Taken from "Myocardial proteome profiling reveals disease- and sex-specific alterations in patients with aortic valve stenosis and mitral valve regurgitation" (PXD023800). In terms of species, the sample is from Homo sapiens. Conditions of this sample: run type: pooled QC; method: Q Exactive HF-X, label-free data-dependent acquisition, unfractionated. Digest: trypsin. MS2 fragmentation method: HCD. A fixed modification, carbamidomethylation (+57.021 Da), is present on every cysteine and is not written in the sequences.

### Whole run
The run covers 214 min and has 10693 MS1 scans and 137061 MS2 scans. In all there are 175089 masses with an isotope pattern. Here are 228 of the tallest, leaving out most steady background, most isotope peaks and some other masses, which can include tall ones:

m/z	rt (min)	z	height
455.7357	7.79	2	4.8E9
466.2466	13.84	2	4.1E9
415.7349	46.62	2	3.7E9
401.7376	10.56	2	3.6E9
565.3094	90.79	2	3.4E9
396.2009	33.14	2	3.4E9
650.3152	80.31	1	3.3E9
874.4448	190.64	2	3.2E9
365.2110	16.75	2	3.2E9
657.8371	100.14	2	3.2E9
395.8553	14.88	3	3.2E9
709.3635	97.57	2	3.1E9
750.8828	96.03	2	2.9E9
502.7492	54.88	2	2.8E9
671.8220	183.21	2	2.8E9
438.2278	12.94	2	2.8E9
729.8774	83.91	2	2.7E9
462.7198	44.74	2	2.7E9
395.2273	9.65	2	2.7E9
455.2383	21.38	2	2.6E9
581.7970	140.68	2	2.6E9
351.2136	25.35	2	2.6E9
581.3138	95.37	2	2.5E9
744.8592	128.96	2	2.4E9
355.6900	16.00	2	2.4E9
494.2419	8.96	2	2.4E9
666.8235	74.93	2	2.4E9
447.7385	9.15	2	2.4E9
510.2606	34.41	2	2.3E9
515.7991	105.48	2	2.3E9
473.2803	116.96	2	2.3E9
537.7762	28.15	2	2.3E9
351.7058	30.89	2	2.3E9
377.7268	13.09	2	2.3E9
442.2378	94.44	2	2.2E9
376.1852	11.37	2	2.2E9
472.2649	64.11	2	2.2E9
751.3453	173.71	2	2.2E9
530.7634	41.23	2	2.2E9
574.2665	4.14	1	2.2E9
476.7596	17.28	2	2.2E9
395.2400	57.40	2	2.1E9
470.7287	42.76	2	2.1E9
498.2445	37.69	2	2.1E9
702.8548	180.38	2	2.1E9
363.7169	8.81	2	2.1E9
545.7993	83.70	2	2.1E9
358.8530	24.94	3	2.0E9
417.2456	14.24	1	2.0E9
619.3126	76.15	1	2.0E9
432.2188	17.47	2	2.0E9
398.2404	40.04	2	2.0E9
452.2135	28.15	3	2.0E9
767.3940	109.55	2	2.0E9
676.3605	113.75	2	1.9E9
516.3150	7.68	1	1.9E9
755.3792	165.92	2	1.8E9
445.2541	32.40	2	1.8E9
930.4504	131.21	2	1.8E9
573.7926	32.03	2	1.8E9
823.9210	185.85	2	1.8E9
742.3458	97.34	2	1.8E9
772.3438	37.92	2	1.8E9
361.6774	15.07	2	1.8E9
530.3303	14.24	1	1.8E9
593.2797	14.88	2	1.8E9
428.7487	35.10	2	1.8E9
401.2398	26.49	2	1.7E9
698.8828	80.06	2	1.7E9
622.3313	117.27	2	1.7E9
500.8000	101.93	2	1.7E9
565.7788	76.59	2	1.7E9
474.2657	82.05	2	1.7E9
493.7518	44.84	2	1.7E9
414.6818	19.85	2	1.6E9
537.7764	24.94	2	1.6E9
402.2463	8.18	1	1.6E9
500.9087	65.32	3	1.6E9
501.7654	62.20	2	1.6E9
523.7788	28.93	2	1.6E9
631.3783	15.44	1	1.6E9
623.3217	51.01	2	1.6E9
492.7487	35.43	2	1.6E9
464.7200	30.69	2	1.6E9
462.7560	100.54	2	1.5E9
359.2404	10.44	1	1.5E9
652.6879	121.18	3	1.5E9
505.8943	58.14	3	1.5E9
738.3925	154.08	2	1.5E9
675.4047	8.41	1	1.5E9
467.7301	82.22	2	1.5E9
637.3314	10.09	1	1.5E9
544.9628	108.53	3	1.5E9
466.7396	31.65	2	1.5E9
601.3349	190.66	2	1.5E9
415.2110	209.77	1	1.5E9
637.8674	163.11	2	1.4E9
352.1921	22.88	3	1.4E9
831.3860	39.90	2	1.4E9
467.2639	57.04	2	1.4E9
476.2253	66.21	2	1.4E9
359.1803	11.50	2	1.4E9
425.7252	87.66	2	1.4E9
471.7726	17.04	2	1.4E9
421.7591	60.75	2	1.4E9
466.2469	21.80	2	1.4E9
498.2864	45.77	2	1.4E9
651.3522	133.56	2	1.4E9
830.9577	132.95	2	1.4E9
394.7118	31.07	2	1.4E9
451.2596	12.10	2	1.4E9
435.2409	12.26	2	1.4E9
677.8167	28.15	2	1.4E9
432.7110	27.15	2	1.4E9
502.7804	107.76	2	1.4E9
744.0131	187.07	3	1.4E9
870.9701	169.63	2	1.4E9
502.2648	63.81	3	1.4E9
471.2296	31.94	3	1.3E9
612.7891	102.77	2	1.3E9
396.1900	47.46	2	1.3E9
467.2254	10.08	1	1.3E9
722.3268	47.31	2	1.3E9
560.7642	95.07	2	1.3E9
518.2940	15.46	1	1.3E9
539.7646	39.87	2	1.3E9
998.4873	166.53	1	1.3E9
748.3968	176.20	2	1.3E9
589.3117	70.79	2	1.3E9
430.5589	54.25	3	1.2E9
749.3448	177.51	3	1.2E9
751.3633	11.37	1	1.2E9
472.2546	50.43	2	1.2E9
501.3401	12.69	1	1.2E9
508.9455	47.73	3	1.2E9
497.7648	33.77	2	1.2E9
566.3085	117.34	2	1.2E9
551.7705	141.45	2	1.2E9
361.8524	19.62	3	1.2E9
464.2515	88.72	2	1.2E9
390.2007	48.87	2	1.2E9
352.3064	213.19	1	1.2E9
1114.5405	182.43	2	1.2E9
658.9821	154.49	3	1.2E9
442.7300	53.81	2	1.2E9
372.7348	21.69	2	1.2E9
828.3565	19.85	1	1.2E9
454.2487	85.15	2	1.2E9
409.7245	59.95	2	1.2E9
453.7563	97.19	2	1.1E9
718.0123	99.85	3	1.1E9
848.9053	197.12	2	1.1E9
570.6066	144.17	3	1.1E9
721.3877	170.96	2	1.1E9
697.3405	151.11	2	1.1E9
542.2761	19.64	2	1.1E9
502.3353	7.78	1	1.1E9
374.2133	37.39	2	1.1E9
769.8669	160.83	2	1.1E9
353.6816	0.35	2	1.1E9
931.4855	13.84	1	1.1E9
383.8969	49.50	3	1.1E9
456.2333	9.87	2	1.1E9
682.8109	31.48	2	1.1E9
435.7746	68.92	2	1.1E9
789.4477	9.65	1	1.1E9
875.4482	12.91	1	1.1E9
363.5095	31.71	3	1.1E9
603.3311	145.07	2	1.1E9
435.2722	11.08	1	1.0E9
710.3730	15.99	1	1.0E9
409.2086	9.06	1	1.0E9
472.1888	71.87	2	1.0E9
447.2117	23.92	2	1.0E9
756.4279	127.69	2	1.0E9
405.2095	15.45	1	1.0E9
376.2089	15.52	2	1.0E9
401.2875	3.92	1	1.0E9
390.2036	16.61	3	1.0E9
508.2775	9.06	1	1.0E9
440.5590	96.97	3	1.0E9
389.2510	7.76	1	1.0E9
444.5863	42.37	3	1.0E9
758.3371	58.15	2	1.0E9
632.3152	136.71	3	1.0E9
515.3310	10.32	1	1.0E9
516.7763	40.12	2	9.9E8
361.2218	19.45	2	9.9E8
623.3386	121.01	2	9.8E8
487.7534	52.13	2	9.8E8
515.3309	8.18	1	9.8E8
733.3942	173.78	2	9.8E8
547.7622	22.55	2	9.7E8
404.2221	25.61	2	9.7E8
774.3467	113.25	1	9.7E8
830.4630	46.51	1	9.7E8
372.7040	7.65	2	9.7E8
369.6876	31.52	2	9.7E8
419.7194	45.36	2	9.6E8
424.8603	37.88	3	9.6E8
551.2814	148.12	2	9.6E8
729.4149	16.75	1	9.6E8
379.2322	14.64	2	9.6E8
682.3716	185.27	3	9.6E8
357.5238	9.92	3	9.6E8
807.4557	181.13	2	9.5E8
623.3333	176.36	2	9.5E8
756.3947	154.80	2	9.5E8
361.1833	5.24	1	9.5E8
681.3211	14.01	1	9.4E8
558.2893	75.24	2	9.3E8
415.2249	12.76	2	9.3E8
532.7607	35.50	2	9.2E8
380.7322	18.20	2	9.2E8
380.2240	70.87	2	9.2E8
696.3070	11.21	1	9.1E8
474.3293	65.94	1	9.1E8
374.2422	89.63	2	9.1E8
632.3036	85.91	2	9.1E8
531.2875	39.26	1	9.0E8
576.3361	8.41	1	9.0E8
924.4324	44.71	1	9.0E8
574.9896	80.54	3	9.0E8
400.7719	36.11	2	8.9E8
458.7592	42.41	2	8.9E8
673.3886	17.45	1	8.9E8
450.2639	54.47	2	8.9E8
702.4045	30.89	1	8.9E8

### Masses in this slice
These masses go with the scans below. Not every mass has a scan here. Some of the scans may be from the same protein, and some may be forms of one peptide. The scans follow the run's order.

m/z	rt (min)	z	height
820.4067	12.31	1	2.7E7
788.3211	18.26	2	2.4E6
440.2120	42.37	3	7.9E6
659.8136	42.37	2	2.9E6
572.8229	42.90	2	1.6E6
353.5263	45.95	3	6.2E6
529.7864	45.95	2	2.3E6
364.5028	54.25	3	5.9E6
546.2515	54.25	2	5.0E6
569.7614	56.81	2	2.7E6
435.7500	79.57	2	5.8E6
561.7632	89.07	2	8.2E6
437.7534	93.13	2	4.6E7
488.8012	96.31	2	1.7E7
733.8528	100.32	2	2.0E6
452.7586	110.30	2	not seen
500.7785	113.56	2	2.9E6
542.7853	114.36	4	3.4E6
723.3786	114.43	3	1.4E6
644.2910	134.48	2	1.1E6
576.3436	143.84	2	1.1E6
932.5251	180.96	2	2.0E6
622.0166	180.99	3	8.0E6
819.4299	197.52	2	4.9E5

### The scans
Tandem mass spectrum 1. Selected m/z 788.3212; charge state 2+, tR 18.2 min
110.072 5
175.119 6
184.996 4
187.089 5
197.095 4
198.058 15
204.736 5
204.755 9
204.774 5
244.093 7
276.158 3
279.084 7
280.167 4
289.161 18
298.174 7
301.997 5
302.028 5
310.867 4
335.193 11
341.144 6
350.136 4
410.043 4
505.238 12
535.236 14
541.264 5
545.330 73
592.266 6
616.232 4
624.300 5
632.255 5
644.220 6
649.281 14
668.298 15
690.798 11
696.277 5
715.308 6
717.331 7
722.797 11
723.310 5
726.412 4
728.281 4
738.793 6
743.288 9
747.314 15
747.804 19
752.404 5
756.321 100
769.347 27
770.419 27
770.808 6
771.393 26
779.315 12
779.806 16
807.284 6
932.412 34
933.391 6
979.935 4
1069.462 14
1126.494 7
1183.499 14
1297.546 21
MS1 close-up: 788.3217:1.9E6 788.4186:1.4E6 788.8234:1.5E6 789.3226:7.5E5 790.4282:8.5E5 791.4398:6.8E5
Peak assignments:
* 756.321 = prec-64^2+
* 932.412 = y7
* 769.347 = y6
* 1297.546 = y11
* 289.161 = y2
* 779.806 = prec-17^2+
* 668.298 = y5
* 649.281 = y11^2+
* 1069.462 = y8
* 535.236 = y8^2+
* 1183.499 = y10
* 779.315 = prec-18^2+
* 505.238 = y4
* 690.798 = y12-64^2+
* 722.797 = y12^2+
* 743.288 = b7-64
* 1126.494 = y9
* 279.084 = b2
* 807.284 = b7
* 644.220 = b6
* 175.119 = y1
* 592.266 = y10^2+
* 110.072 = H immonium
* 616.232 = a6
Possible peptides: {"MM(ox)NGGHYTYSENR": "very likely, 90%", "M(ox)MNGGHYTYSENR": "long shot, 5%"}
The doubt is over which residue is modified.
From: Parkinson disease protein 7 (PARK7, Q99497)

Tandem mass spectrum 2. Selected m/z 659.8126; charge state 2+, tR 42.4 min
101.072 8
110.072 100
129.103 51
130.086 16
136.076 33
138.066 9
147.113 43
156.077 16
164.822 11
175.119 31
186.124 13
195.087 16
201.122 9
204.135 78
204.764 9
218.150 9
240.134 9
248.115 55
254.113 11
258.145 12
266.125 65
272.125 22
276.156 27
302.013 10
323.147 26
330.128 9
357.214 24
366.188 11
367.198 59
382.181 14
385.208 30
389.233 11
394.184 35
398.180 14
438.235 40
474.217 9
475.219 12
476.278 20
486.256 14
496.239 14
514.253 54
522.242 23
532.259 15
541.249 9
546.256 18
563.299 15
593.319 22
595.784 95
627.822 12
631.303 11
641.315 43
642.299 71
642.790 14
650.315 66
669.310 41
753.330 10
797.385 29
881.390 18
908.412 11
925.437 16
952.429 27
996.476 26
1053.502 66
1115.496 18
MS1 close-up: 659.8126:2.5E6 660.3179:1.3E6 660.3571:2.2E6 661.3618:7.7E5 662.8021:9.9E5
Peak assignments:
* 110.072 = H immonium
* 595.784 = y11^2+
* 204.135 = y2
* 650.315 = y6
* 1053.502 = y10
* 266.125 = b3
* 367.198 = y3
* 248.115 = b3-18
* 129.103 = y1-18
* 641.315 = a7
* 147.113 = y1
* 669.310 = b7
* 438.235 = y4
* 394.184 = b5
* 136.076 = Y immonium
* 797.385 = y7
* 952.429 = b10
* 996.476 = y9
* 323.147 = b4
* 522.242 = b6
* 1115.496 = b11
* 881.390 = b9
* 925.437 = y8
* 195.087 = HG internal
* 130.086 = y1-17
* 186.124 = y2-18
* 366.188 = a5
* 908.412 = y8-17
* 631.303 = y12^2+
* 101.072 = a2
Possible peptides: {"GAHGAQFPDAYGK": "near certain, 99%"}
From: Transmembrane protein 256 (TMEM256, Q8N2U0)

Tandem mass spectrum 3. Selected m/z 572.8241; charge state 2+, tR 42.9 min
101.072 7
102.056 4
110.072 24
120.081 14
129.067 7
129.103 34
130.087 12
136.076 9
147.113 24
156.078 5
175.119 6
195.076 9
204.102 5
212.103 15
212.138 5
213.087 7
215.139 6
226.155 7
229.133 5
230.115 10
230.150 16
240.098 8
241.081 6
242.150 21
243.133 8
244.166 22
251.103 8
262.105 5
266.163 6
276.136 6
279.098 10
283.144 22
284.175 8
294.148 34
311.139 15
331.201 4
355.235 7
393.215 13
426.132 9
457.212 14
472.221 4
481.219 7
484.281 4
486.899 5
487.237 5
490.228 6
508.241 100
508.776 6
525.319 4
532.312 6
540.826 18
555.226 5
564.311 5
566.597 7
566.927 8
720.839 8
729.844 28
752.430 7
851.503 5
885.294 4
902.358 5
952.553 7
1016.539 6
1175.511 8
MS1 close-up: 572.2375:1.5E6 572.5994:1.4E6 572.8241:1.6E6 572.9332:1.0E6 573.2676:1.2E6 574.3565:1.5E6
Peak assignments:
* 508.241 = y4
* 129.103 = y1-18
* 294.148 = y2
* 147.113 = y1
* 540.826 = prec-64^2+
* 230.150 = y2-64
* 393.215 = y3
* 130.087 = y1-17
* 752.430 = b7
* 226.155 = b2
* 508.776 = y9^2+
* 1016.539 = y9
* 490.228 = y4-18
* 276.136 = y2-18
* 851.503 = b8
* 564.311 = prec-17^2+
Possible peptides: {"KPLNALDVM(ox)K": "near certain, 99%"}
From: Synaptopodin-2 (SYNPO2, Q9UMS6)

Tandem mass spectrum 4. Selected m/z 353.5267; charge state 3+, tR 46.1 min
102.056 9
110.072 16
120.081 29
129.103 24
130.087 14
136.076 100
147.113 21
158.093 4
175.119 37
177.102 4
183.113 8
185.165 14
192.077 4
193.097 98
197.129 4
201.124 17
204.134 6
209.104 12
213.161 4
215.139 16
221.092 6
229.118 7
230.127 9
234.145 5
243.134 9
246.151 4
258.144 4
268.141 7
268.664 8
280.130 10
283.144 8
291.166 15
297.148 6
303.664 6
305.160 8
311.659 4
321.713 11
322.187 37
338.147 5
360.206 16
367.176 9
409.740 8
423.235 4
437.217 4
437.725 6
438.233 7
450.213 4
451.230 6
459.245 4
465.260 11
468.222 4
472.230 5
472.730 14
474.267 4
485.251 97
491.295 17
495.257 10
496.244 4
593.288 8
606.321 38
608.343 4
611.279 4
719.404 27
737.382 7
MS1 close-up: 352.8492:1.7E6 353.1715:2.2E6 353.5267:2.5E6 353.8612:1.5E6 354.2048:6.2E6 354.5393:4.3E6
Peak assignments:
* 322.187 = b3
* 120.081 = F immonium
* 129.103 = y1-18
* 147.113 = y1
* 110.072 = H immonium
* 291.166 = y3
* 130.087 = y1-17
* 495.257 = y5
* 102.056 = E immonium
* 737.382 = y7
* 438.233 = y4
* 451.230 = b4
* 437.725 = y8^2+
* 234.145 = y2
* 423.235 = a4
* 608.343 = y6
Possible peptides: {"LAHEIGFGSK": "near certain, 99%"}
From: Parkinson disease protein 7 (PARK7, Q99497)

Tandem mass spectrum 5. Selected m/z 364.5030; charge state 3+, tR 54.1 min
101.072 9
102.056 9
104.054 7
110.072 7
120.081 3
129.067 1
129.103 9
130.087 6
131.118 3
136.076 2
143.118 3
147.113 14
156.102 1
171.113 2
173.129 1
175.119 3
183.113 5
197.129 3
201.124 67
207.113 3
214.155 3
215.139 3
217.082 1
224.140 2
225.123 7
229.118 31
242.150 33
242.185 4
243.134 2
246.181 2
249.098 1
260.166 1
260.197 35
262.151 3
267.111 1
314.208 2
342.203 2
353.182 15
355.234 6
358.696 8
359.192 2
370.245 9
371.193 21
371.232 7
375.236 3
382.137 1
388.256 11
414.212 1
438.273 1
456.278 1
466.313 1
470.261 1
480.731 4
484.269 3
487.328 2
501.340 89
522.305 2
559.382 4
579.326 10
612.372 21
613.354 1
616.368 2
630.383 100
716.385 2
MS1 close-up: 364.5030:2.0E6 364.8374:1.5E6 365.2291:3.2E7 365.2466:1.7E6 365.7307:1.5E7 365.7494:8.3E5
Peak assignments:
* 579.326 = y5
* 102.056 = E immonium
* 358.696 = y6^2+
* 104.054 = M immonium
* 110.072 = H immonium
* 480.731 = y8^2+
* 120.081 = F immonium
* 375.236 = y3
* 175.119 = y1
* 262.151 = y2
* 522.305 = y4
* 716.385 = y6
* 414.212 = y7-18^2+
Possible peptides: {"MDEHGFISR": "very likely, 90%"}
From: Heat shock protein beta-3 (HSPB3, Q12988)

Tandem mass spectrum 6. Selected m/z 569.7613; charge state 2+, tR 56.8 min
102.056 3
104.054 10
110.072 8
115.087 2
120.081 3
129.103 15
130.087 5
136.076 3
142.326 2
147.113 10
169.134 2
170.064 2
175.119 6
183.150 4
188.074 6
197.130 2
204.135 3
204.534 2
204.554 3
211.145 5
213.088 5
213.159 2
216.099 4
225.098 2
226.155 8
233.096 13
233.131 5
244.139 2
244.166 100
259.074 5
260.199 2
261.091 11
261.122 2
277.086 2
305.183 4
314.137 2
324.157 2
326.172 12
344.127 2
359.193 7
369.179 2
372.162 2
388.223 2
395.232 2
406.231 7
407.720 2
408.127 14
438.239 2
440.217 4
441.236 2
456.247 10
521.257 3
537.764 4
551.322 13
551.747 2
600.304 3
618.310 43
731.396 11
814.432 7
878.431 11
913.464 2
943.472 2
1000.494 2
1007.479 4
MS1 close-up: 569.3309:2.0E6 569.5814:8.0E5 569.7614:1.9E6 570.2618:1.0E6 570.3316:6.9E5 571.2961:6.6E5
Peak assignments:
* 618.310 = y6
* 129.103 = y1-18
* 408.127 = b3
* 233.096 = a2
* 326.172 = LPD internal
* 731.396 = y7
* 878.431 = y8
* 261.091 = b2
* 147.113 = y1
* 104.054 = M immonium
* 406.231 = y4
* 814.432 = y8-64
* 130.087 = y1-17
* 305.183 = y3
* 537.764 = prec-64^2+
* 1007.479 = y9
* 204.135 = y2
* 102.056 = E immonium
* 521.257 = y5
* 600.304 = y6-18
* 344.127 = b3-64
* 388.223 = y4-18
* 943.472 = y9-64
* 314.137 = PDT internal
Possible peptides: {"MEM(ox)LPDTTGK": "near certain, 99%"}
From: Synaptopodin-2 (SYNPO2, Q9UMS6)

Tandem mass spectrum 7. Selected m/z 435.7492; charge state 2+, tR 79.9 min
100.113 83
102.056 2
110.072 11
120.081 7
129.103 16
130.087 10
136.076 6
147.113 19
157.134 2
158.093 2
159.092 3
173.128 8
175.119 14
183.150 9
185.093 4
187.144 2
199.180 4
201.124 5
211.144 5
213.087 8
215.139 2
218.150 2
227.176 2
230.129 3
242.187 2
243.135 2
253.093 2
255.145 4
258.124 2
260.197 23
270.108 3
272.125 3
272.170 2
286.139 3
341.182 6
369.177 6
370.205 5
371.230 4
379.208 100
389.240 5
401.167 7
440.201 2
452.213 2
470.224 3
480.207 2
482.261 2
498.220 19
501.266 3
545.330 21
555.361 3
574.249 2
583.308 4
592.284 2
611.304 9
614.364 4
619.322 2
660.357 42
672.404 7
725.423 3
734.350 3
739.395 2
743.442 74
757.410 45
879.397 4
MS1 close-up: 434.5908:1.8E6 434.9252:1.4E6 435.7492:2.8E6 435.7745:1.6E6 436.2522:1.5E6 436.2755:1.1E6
Peak assignments:
* 379.208 = y7^2+
* 757.410 = y7
* 660.357 = y6
* 260.197 = y2
* 545.330 = y5
* 147.113 = y1
* 498.220 = PDGVE internal
* 129.103 = y1-18
* 130.087 = y1-17
* 183.150 = a2
* 611.304 = b6
* 213.087 = PD internal
* 401.167 = DGVE internal
* 369.177 = PDGV internal
* 211.144 = b2
* 370.205 = y7-18^2+
* 389.240 = y3
* 371.230 = y3-18
* 185.093 = PD-28 internal
* 583.308 = a6
* 286.139 = GVE internal
* 270.108 = PDG internal
* 272.125 = DGV internal
* 242.187 = y2-18
* 215.139 = EI-28 internal
* 739.395 = y7-18
* 243.135 = EI internal
* 482.261 = b5
* 102.056 = E immonium
Possible peptides: {"LPDGVEIK": "near certain, 99%"}
From: Heat shock protein beta-3 (HSPB3, Q12988)

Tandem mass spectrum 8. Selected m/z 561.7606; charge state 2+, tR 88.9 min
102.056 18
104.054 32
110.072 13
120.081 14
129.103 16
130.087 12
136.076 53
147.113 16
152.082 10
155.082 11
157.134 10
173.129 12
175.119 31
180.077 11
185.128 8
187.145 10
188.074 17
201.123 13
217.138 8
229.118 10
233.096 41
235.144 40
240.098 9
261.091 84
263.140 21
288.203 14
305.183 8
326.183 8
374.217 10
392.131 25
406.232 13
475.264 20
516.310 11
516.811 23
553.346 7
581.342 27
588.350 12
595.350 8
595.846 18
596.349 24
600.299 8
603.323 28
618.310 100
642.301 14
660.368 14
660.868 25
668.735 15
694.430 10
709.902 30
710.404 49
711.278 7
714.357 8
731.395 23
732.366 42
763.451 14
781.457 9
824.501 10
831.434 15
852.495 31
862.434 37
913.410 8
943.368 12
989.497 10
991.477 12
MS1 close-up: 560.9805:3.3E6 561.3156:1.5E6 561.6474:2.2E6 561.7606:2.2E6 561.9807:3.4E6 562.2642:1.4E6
Compared with scan 6, the neutral mass is about 16.00 Da lighter. Recurring here: that scan's b2, y1, y3, y4, y6 and y7. Shifted by that mass: scan 6's b3 to 392.131, y8 to 862.434, y9 to 991.477.
Peak assignments:
* 618.310 = y6
* 261.091 = b2
* 233.096 = a2
* 862.434 = y8
* 104.054 = M immonium
* 392.131 = b3
* 731.395 = y7
* 102.056 = E immonium
* 147.113 = y1
* 129.103 = y1-18
* 406.232 = y4
* 991.477 = y9
* 130.087 = y1-17
* 600.299 = y6-18
* 305.183 = y3
Possible peptides: {"MEMLPDTTGK": "near certain, 99%"}
From: Synaptopodin-2 (SYNPO2, Q9UMS6)
Probably co-isolated: VREPVISAVEQTAQR/3 at m/z 561.64, with y1 175.119, y3 374.217, y4 475.264, b5 581.342, y5 603.323, b6 694.430, y6 732.366, b7 781.457, y7 831.434, b8 852.495, y9 989.497

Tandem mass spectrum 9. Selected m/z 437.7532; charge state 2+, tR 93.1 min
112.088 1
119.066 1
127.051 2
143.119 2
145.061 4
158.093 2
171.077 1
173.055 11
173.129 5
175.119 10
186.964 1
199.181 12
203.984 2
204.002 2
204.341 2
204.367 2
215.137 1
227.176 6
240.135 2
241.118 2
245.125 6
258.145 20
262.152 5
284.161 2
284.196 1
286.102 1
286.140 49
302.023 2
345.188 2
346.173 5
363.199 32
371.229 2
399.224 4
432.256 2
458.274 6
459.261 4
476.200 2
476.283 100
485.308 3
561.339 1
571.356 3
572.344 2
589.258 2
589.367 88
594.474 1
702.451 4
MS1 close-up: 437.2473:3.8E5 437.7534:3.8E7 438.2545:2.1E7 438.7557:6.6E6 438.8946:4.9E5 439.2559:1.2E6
Peak assignments:
* 476.283 = y4
* 589.367 = y5
* 286.140 = b3
* 363.199 = y3
* 258.145 = a3
* 199.181 = LI-28 internal
* 173.055 = b2
* 175.119 = y1
* 458.274 = y4-18
* 227.176 = LI internal
* 245.125 = y2-17
* 346.173 = y3-17
* 262.152 = y2
* 399.224 = b4
* 702.451 = y6
* 145.061 = a2
* 459.261 = y4-17
* 571.356 = y5-18
* 371.229 = a4
* 572.344 = y5-17
* 158.093 = y1-17
* 345.188 = y3-18
* 284.196 = GLI internal
* 215.137 = LT internal
* 112.088 = R-17 immonium
Possible peptides: {"DGLILTSR": "near certain, 99%"}
From: Parkinson disease protein 7 (PARK7, Q99497)

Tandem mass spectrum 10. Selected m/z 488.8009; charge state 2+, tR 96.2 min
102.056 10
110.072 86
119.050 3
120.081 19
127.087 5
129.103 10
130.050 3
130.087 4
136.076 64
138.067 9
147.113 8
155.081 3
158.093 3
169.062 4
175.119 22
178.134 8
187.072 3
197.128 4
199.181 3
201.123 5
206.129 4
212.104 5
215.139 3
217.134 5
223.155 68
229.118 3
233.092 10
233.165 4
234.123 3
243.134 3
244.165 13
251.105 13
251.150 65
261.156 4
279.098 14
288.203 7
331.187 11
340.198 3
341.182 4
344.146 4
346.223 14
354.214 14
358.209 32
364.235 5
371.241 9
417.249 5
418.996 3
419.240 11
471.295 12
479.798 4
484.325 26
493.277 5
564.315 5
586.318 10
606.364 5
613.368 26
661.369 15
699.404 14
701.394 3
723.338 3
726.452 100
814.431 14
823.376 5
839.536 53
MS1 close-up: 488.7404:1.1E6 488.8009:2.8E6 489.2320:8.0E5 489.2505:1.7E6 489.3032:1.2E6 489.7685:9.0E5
Peak assignments:
* 726.452 = y6
* 110.072 = H immonium
* 223.155 = a2
* 251.150 = b2
* 839.536 = y7
* 484.325 = y4
* 613.368 = y5
* 175.119 = y1
* 354.214 = y3-17
* 346.223 = b3-18
* 102.056 = E immonium
* 371.241 = y3
* 364.235 = b3
* 493.277 = b4
* 606.364 = b5
* 479.798 = prec-18^2+
* 197.128 = PV internal
* 243.134 = IE internal
* 215.139 = IE-28 internal
* 158.093 = y1-17
Possible peptides: {"HLIEIPVR": "near certain, 99%"}
From: Heat shock protein beta-3 (HSPB3, Q12988)

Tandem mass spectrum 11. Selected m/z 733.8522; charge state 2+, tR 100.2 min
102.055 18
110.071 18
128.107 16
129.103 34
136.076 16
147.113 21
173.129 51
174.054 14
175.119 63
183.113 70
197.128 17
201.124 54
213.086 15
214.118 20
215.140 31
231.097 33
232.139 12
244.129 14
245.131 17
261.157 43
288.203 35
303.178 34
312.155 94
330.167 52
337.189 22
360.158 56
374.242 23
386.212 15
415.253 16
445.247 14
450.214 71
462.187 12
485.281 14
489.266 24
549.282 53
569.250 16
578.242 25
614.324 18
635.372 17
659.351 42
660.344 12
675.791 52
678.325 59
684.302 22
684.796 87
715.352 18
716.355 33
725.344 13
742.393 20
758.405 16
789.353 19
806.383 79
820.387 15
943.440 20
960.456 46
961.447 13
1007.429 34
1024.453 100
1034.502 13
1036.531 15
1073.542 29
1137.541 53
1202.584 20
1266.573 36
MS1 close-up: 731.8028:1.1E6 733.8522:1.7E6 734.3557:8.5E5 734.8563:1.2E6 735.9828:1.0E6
Peak assignments:
* 1024.453 = y7
* 312.155 = b3-18
* 806.383 = y6
* 450.214 = y3
* 183.113 = b2-18
* 175.119 = y1
* 678.325 = y5
* 201.124 = b2
* 549.282 = y4
* 1137.541 = y8
* 330.167 = b3
* 173.129 = a2
* 960.456 = y7-64
* 1266.573 = y9
* 1007.429 = y7-17
* 303.178 = y2
* 231.097 = TE internal
* 1073.542 = y8-64
* 1202.584 = y9-64
* 789.353 = y6-17
* 102.055 = E immonium
* 614.324 = y5-64
* 213.086 = TE-18 internal
* 386.212 = y3-64
* 485.281 = y4-64
* 725.344 = prec-17^2+
Possible peptides: {"VTEIW(diox)QEVM(ox)QR": "very likely, 90%"}
From: Extracellular superoxide dismutase [Cu-Zn] (SOD3, P08294)

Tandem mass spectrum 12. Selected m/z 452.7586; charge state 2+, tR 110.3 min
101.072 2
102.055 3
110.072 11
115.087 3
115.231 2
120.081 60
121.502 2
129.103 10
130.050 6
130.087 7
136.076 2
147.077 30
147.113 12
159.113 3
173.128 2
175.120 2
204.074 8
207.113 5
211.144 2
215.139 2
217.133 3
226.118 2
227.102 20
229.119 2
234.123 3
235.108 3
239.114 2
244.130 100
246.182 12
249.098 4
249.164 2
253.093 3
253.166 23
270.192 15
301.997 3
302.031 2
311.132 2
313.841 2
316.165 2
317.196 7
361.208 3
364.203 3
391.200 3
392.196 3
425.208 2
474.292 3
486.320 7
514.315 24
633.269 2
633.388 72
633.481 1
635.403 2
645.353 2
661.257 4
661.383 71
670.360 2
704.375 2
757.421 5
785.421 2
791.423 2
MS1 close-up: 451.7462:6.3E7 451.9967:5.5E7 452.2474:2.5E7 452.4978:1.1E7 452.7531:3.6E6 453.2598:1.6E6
Peak assignments: nothing assigned
Possible peptides: no confident match

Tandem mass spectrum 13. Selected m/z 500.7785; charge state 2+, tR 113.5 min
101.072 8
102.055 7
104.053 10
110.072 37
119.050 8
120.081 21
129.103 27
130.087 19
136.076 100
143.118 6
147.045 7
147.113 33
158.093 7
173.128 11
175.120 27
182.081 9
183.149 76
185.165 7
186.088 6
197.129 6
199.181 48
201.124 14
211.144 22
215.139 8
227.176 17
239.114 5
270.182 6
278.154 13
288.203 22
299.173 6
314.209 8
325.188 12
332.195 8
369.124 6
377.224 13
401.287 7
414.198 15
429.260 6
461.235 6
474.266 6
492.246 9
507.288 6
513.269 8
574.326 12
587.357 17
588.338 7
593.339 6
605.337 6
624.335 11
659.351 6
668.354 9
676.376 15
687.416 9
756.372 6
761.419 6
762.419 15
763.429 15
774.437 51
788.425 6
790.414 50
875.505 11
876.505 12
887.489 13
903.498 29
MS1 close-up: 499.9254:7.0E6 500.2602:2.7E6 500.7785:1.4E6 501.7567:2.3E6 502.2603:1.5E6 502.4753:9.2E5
Peak assignments:
* 183.149 = a2
* 790.414 = y7
* 147.113 = y1
* 903.498 = y8
* 129.103 = y1-18
* 211.144 = b2
* 130.087 = y1-17
* 676.376 = y6
* 414.198 = NALD internal
* 278.154 = y2
* 377.224 = y3
* 325.188 = b3
* 624.335 = b6
* 104.053 = M immonium
* 492.246 = y4
* 605.337 = y5
* 299.173 = LNA internal
Possible peptides: {"PLNALDVMK": "near certain, 99%"}
From: Synaptopodin-2 (SYNPO2, Q9UMS6)

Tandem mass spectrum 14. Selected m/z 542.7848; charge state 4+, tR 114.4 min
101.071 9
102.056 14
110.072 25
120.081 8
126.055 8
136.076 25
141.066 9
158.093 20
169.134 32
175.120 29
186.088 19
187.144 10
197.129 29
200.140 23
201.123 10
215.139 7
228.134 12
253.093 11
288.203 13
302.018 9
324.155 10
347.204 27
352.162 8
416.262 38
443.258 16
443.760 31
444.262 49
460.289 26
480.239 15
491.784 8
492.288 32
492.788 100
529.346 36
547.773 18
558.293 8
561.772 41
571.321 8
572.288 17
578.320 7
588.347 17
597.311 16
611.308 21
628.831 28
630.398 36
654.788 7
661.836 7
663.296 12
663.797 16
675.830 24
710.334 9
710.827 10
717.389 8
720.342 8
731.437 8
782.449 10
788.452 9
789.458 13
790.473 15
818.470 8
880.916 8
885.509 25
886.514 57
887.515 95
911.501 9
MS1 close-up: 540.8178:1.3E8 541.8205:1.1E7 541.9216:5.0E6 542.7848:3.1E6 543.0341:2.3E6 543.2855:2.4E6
Peak assignments:
* 561.772 = b10^2+
* 416.262 = y3
* 630.398 = y5
* 529.346 = y4
* 175.120 = y1
* 110.072 = H immonium
* 136.076 = Y immonium
* 675.830 = b12^2+
* 200.140 = a2
* 611.308 = b11^2+
* 158.093 = y1-17
* 480.239 = b9^2+
* 102.056 = E immonium
* 288.203 = y2
* 228.134 = b2
* 710.827 = b13-17^2+
* 710.334 = b13-18^2+
* 101.071 = Q immonium
* 731.437 = y6
* 818.470 = y7
Possible peptides: {"NLEHLTHGGYVESTTLQIR": "near certain, 99%"}
From: Synaptopodin-2 (SYNPO2, Q9UMS6)

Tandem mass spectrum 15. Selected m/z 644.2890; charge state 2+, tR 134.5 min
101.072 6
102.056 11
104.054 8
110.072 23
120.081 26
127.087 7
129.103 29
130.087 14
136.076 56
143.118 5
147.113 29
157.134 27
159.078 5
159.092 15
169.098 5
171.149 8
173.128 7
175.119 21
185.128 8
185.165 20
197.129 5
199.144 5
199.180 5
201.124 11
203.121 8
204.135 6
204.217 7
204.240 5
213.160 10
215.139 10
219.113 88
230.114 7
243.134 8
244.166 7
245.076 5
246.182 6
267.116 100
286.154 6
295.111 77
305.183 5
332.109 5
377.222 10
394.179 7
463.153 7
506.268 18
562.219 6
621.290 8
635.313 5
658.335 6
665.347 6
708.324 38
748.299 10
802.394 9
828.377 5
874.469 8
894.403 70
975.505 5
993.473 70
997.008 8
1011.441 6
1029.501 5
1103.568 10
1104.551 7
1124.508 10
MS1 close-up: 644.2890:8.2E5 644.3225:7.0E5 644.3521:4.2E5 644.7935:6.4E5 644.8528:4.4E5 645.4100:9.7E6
Peak assignments:
* 267.116 = a2
* 295.111 = b2
* 993.473 = y8
* 894.403 = y7
* 136.076 = Y immonium
* 708.324 = y6
* 129.103 = y1-18
* 147.113 = y1
* 506.268 = y4
* 159.092 = W immonium
* 130.087 = y1-17
* 102.056 = E immonium
* 1124.508 = y9
* 377.222 = y3
* 104.054 = M immonium
* 621.290 = y5
* 463.153 = SDEM internal
* 394.179 = b3
* 286.154 = VW internal
* 246.182 = y2
* 245.076 = DE internal
* 332.109 = SDE internal
Possible peptides: {"YMVWSDEMVK": "near certain, 99%"}
From: GDP-fucose protein O-fucosyltransferase 1 (POFUT1, Q9H488)

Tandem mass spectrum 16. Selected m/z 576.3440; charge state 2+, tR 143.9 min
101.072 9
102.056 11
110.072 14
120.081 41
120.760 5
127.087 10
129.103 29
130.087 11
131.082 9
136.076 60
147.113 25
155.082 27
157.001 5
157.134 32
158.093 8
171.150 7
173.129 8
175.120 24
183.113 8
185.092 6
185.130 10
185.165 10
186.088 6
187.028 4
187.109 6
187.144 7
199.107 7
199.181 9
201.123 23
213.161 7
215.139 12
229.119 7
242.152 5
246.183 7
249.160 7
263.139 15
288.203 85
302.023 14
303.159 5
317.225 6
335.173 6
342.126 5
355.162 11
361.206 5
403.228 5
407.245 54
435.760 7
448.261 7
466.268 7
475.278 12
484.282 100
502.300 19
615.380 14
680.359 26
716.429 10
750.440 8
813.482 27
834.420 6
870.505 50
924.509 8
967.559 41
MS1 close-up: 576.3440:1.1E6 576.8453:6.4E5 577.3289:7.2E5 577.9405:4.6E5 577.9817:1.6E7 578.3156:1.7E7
Peak assignments:
* 484.282 = y9^2+
* 288.203 = y2
* 407.245 = y7^2+
* 870.505 = y8
* 967.559 = y9
* 157.134 = a2
* 155.082 = PG internal
* 813.482 = y7
* 175.120 = y1
* 201.123 = DL-28 internal
* 502.300 = y4
* 615.380 = y5
* 215.139 = TI internal
* 475.278 = y9-18^2+
* 716.429 = y6
* 127.087 = PG-28 internal
* 185.165 = IV-28 internal
* 185.130 = b2
* 158.093 = y1-17
* 466.268 = PGPTI internal
* 213.161 = IV internal
* 199.107 = PT internal
* 229.119 = DL internal
* 187.144 = TI-28 internal
* 435.760 = y8^2+
* 403.228 = y3
Possible peptides: {"ALPGPTIVDLR": "near certain, 99%"}
From: Heat shock protein beta-3 (HSPB3, Q12988)

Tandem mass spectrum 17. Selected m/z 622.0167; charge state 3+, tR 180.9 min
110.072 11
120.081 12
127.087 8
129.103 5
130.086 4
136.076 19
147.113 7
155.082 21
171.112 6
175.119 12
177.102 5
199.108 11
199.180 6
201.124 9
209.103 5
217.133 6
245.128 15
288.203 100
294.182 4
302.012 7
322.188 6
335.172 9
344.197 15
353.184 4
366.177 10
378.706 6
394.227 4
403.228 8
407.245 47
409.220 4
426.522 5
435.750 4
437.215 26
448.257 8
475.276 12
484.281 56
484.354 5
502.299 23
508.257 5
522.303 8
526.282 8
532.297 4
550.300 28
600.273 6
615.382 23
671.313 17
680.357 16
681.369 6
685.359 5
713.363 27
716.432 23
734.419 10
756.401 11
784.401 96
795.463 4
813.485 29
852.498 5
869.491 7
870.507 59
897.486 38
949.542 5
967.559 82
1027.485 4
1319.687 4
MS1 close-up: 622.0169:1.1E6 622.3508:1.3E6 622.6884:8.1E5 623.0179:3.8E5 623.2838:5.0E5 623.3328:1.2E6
Relative to scan 16, the neutral mass is about 712.35 Da heavier. Shared peaks include that scan's y5, y6, y7, y7^2+, y8, y8^2+, y9 and y9^2+. Shifted by that mass: that scan's b2 to 897.486 (b8 here).
Peak assignments:
* 288.203 = y2
* 784.401 = b7
* 967.559 = y9
* 870.507 = y8
* 484.281 = y9^2+
* 407.245 = y7^2+
* 897.486 = b8
* 813.485 = y7
* 550.300 = b5
* 713.363 = b6
* 437.215 = b4
* 716.432 = y6
* 502.299 = y4
* 615.382 = y5
* 155.082 = PG internal
* 136.076 = Y immonium
* 175.119 = y1
* 475.276 = y9-18^2+
* 199.108 = PT internal
* 110.072 = H immonium
* 756.401 = a7
* 366.177 = b3
* 201.124 = a2
* 127.087 = PG-28 internal
* 522.303 = a5
* 403.228 = y3
* 526.282 = b10^2+
* 869.491 = a8
* 171.112 = PT-28 internal
* 322.188 = HAL internal
* 209.103 = HA internal
* 949.542 = y9-18
* 852.498 = y8-18
* 409.220 = a4
* 435.750 = y8^2+
* 353.184 = PGPT internal
Possible peptides: {"LDHALYALPGPTIVDLR": "near certain, 99%"}
From: Heat shock protein beta-3 (HSPB3, Q12988)

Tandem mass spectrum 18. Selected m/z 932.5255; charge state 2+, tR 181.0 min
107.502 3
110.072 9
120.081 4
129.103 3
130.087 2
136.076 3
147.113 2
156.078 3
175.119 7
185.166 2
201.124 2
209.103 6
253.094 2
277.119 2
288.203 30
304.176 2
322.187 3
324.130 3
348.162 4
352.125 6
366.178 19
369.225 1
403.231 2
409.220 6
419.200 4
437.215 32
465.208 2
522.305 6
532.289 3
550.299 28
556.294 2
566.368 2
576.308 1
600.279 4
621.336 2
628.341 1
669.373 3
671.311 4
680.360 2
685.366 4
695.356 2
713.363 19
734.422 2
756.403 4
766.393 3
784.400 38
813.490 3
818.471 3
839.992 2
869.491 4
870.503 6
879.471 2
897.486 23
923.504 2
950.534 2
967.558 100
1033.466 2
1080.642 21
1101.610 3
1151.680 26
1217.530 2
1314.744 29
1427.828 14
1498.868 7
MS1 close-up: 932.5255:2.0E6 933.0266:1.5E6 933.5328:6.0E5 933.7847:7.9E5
The same neutral mass as scan 17, at another charge and at about the same time. Shared peaks include that scan's b7, b8, y1, y2, y3, y7, y8 and y9.
Peak assignments:
* 967.558 = y9
* 784.400 = b7
* 437.215 = b4
* 288.203 = y2
* 1314.744 = y12
* 550.299 = b5
* 1151.680 = y11
* 897.486 = b8
* 1080.642 = y10
* 366.178 = b3
* 713.363 = b6
* 1427.828 = y13
* 110.072 = H immonium
* 1498.868 = y14
* 175.119 = y1
* 522.305 = a5
* 870.503 = y8
* 409.220 = a4
* 209.103 = HA internal
* 756.403 = a7
* 685.366 = a6
* 419.200 = b4-18
* 869.491 = a8
* 322.187 = HAL internal
* 532.289 = b5-18
* 136.076 = Y immonium
* 324.130 = DHA internal
* 766.393 = b7-18
* 818.471 = y15^2+
* 813.490 = y7
* 950.534 = y9-17
* 879.471 = b8-18
* 201.124 = a2
* 695.356 = b6-18
* 403.231 = y3
* 253.094 = DH internal
Possible peptides: {"LDHALYALPGPTIVDLR": "near certain, 99%"}
From: Heat shock protein beta-3 (HSPB3, Q12988)

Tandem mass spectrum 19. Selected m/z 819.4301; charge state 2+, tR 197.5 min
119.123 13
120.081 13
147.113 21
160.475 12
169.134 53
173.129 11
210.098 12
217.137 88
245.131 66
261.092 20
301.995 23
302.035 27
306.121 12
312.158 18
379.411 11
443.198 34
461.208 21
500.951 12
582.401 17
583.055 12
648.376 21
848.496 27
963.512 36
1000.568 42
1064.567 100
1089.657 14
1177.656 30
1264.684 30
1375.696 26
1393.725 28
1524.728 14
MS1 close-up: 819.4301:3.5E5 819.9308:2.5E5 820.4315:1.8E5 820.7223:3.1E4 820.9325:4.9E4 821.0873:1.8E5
Peak assignments:
* 1064.567 = y9
* 217.137 = a2
* 245.131 = b2
* 1000.568 = y9-64
* 963.512 = y8
* 443.198 = b4-18
* 1177.656 = y10
* 1264.684 = y11
* 1393.725 = y12
* 848.496 = y7
* 461.208 = b4
* 648.376 = y5
* 147.113 = y1
* 261.092 = ME internal
Possible peptides: {"LMESITDSLQM(ox)LIK": "near certain, 99%"}
From: Synaptopodin-2 (SYNPO2, Q9UMS6)

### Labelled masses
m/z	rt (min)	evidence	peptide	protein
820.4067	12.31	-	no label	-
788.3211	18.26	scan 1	MM(ox)NGGHYTYSENR (site uncertain)	PARK7
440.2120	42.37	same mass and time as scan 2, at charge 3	GAHGAQFPDAYGK	TMEM256
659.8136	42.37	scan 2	GAHGAQFPDAYGK	TMEM256
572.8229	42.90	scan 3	KPLNALDVM(ox)K	SYNPO2
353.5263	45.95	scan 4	LAHEIGFGSK	PARK7
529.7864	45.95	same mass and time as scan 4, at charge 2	LAHEIGFGSK	PARK7
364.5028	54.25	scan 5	MDEHGFISR	HSPB3
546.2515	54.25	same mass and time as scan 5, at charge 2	MDEHGFISR	HSPB3
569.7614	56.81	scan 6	MEM(ox)LPDTTGK	SYNPO2
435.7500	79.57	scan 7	LPDGVEIK	HSPB3
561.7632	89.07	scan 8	MEMLPDTTGK	SYNPO2
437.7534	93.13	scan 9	DGLILTSR	PARK7
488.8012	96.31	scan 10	HLIEIPVR	HSPB3
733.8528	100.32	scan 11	VTEIW(diox)QEVM(ox)QR	SOD3
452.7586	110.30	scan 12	no label	-
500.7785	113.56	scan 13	PLNALDVMK	SYNPO2
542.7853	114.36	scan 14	NLEHLTHGGYVESTTLQIR	SYNPO2
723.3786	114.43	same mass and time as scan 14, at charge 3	NLEHLTHGGYVESTTLQIR	SYNPO2
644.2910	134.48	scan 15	YMVWSDEMVK	POFUT1
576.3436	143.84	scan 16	ALPGPTIVDLR	HSPB3
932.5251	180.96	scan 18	LDHALYALPGPTIVDLR	HSPB3
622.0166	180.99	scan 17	LDHALYALPGPTIVDLR	HSPB3
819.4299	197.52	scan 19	LMESITDSLQM(ox)LIK	SYNPO2

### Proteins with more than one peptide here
- Scans 1, 4 and 9: 3 peptides of Parkinson disease protein 7 (PARK7, Q99497). These scans cover residues 113-122, 133-145 and 149-156 of its 189 residues.
- Scans 3, 6, 8, 13, 14 and 19: 5 peptides of Synaptopodin-2 (SYNPO2, Q9UMS6). These scans cover residues 72-85, 103-121, 481-490 and 957-966 of its 1093 residues.
- Scans 5, 7, 10, 16, 17 and 18: 5 peptides of Heat shock protein beta-3 (HSPB3, Q12988). These scans cover residues 8-15, 30-46, 104-112 and 120-127 of its 150 residues.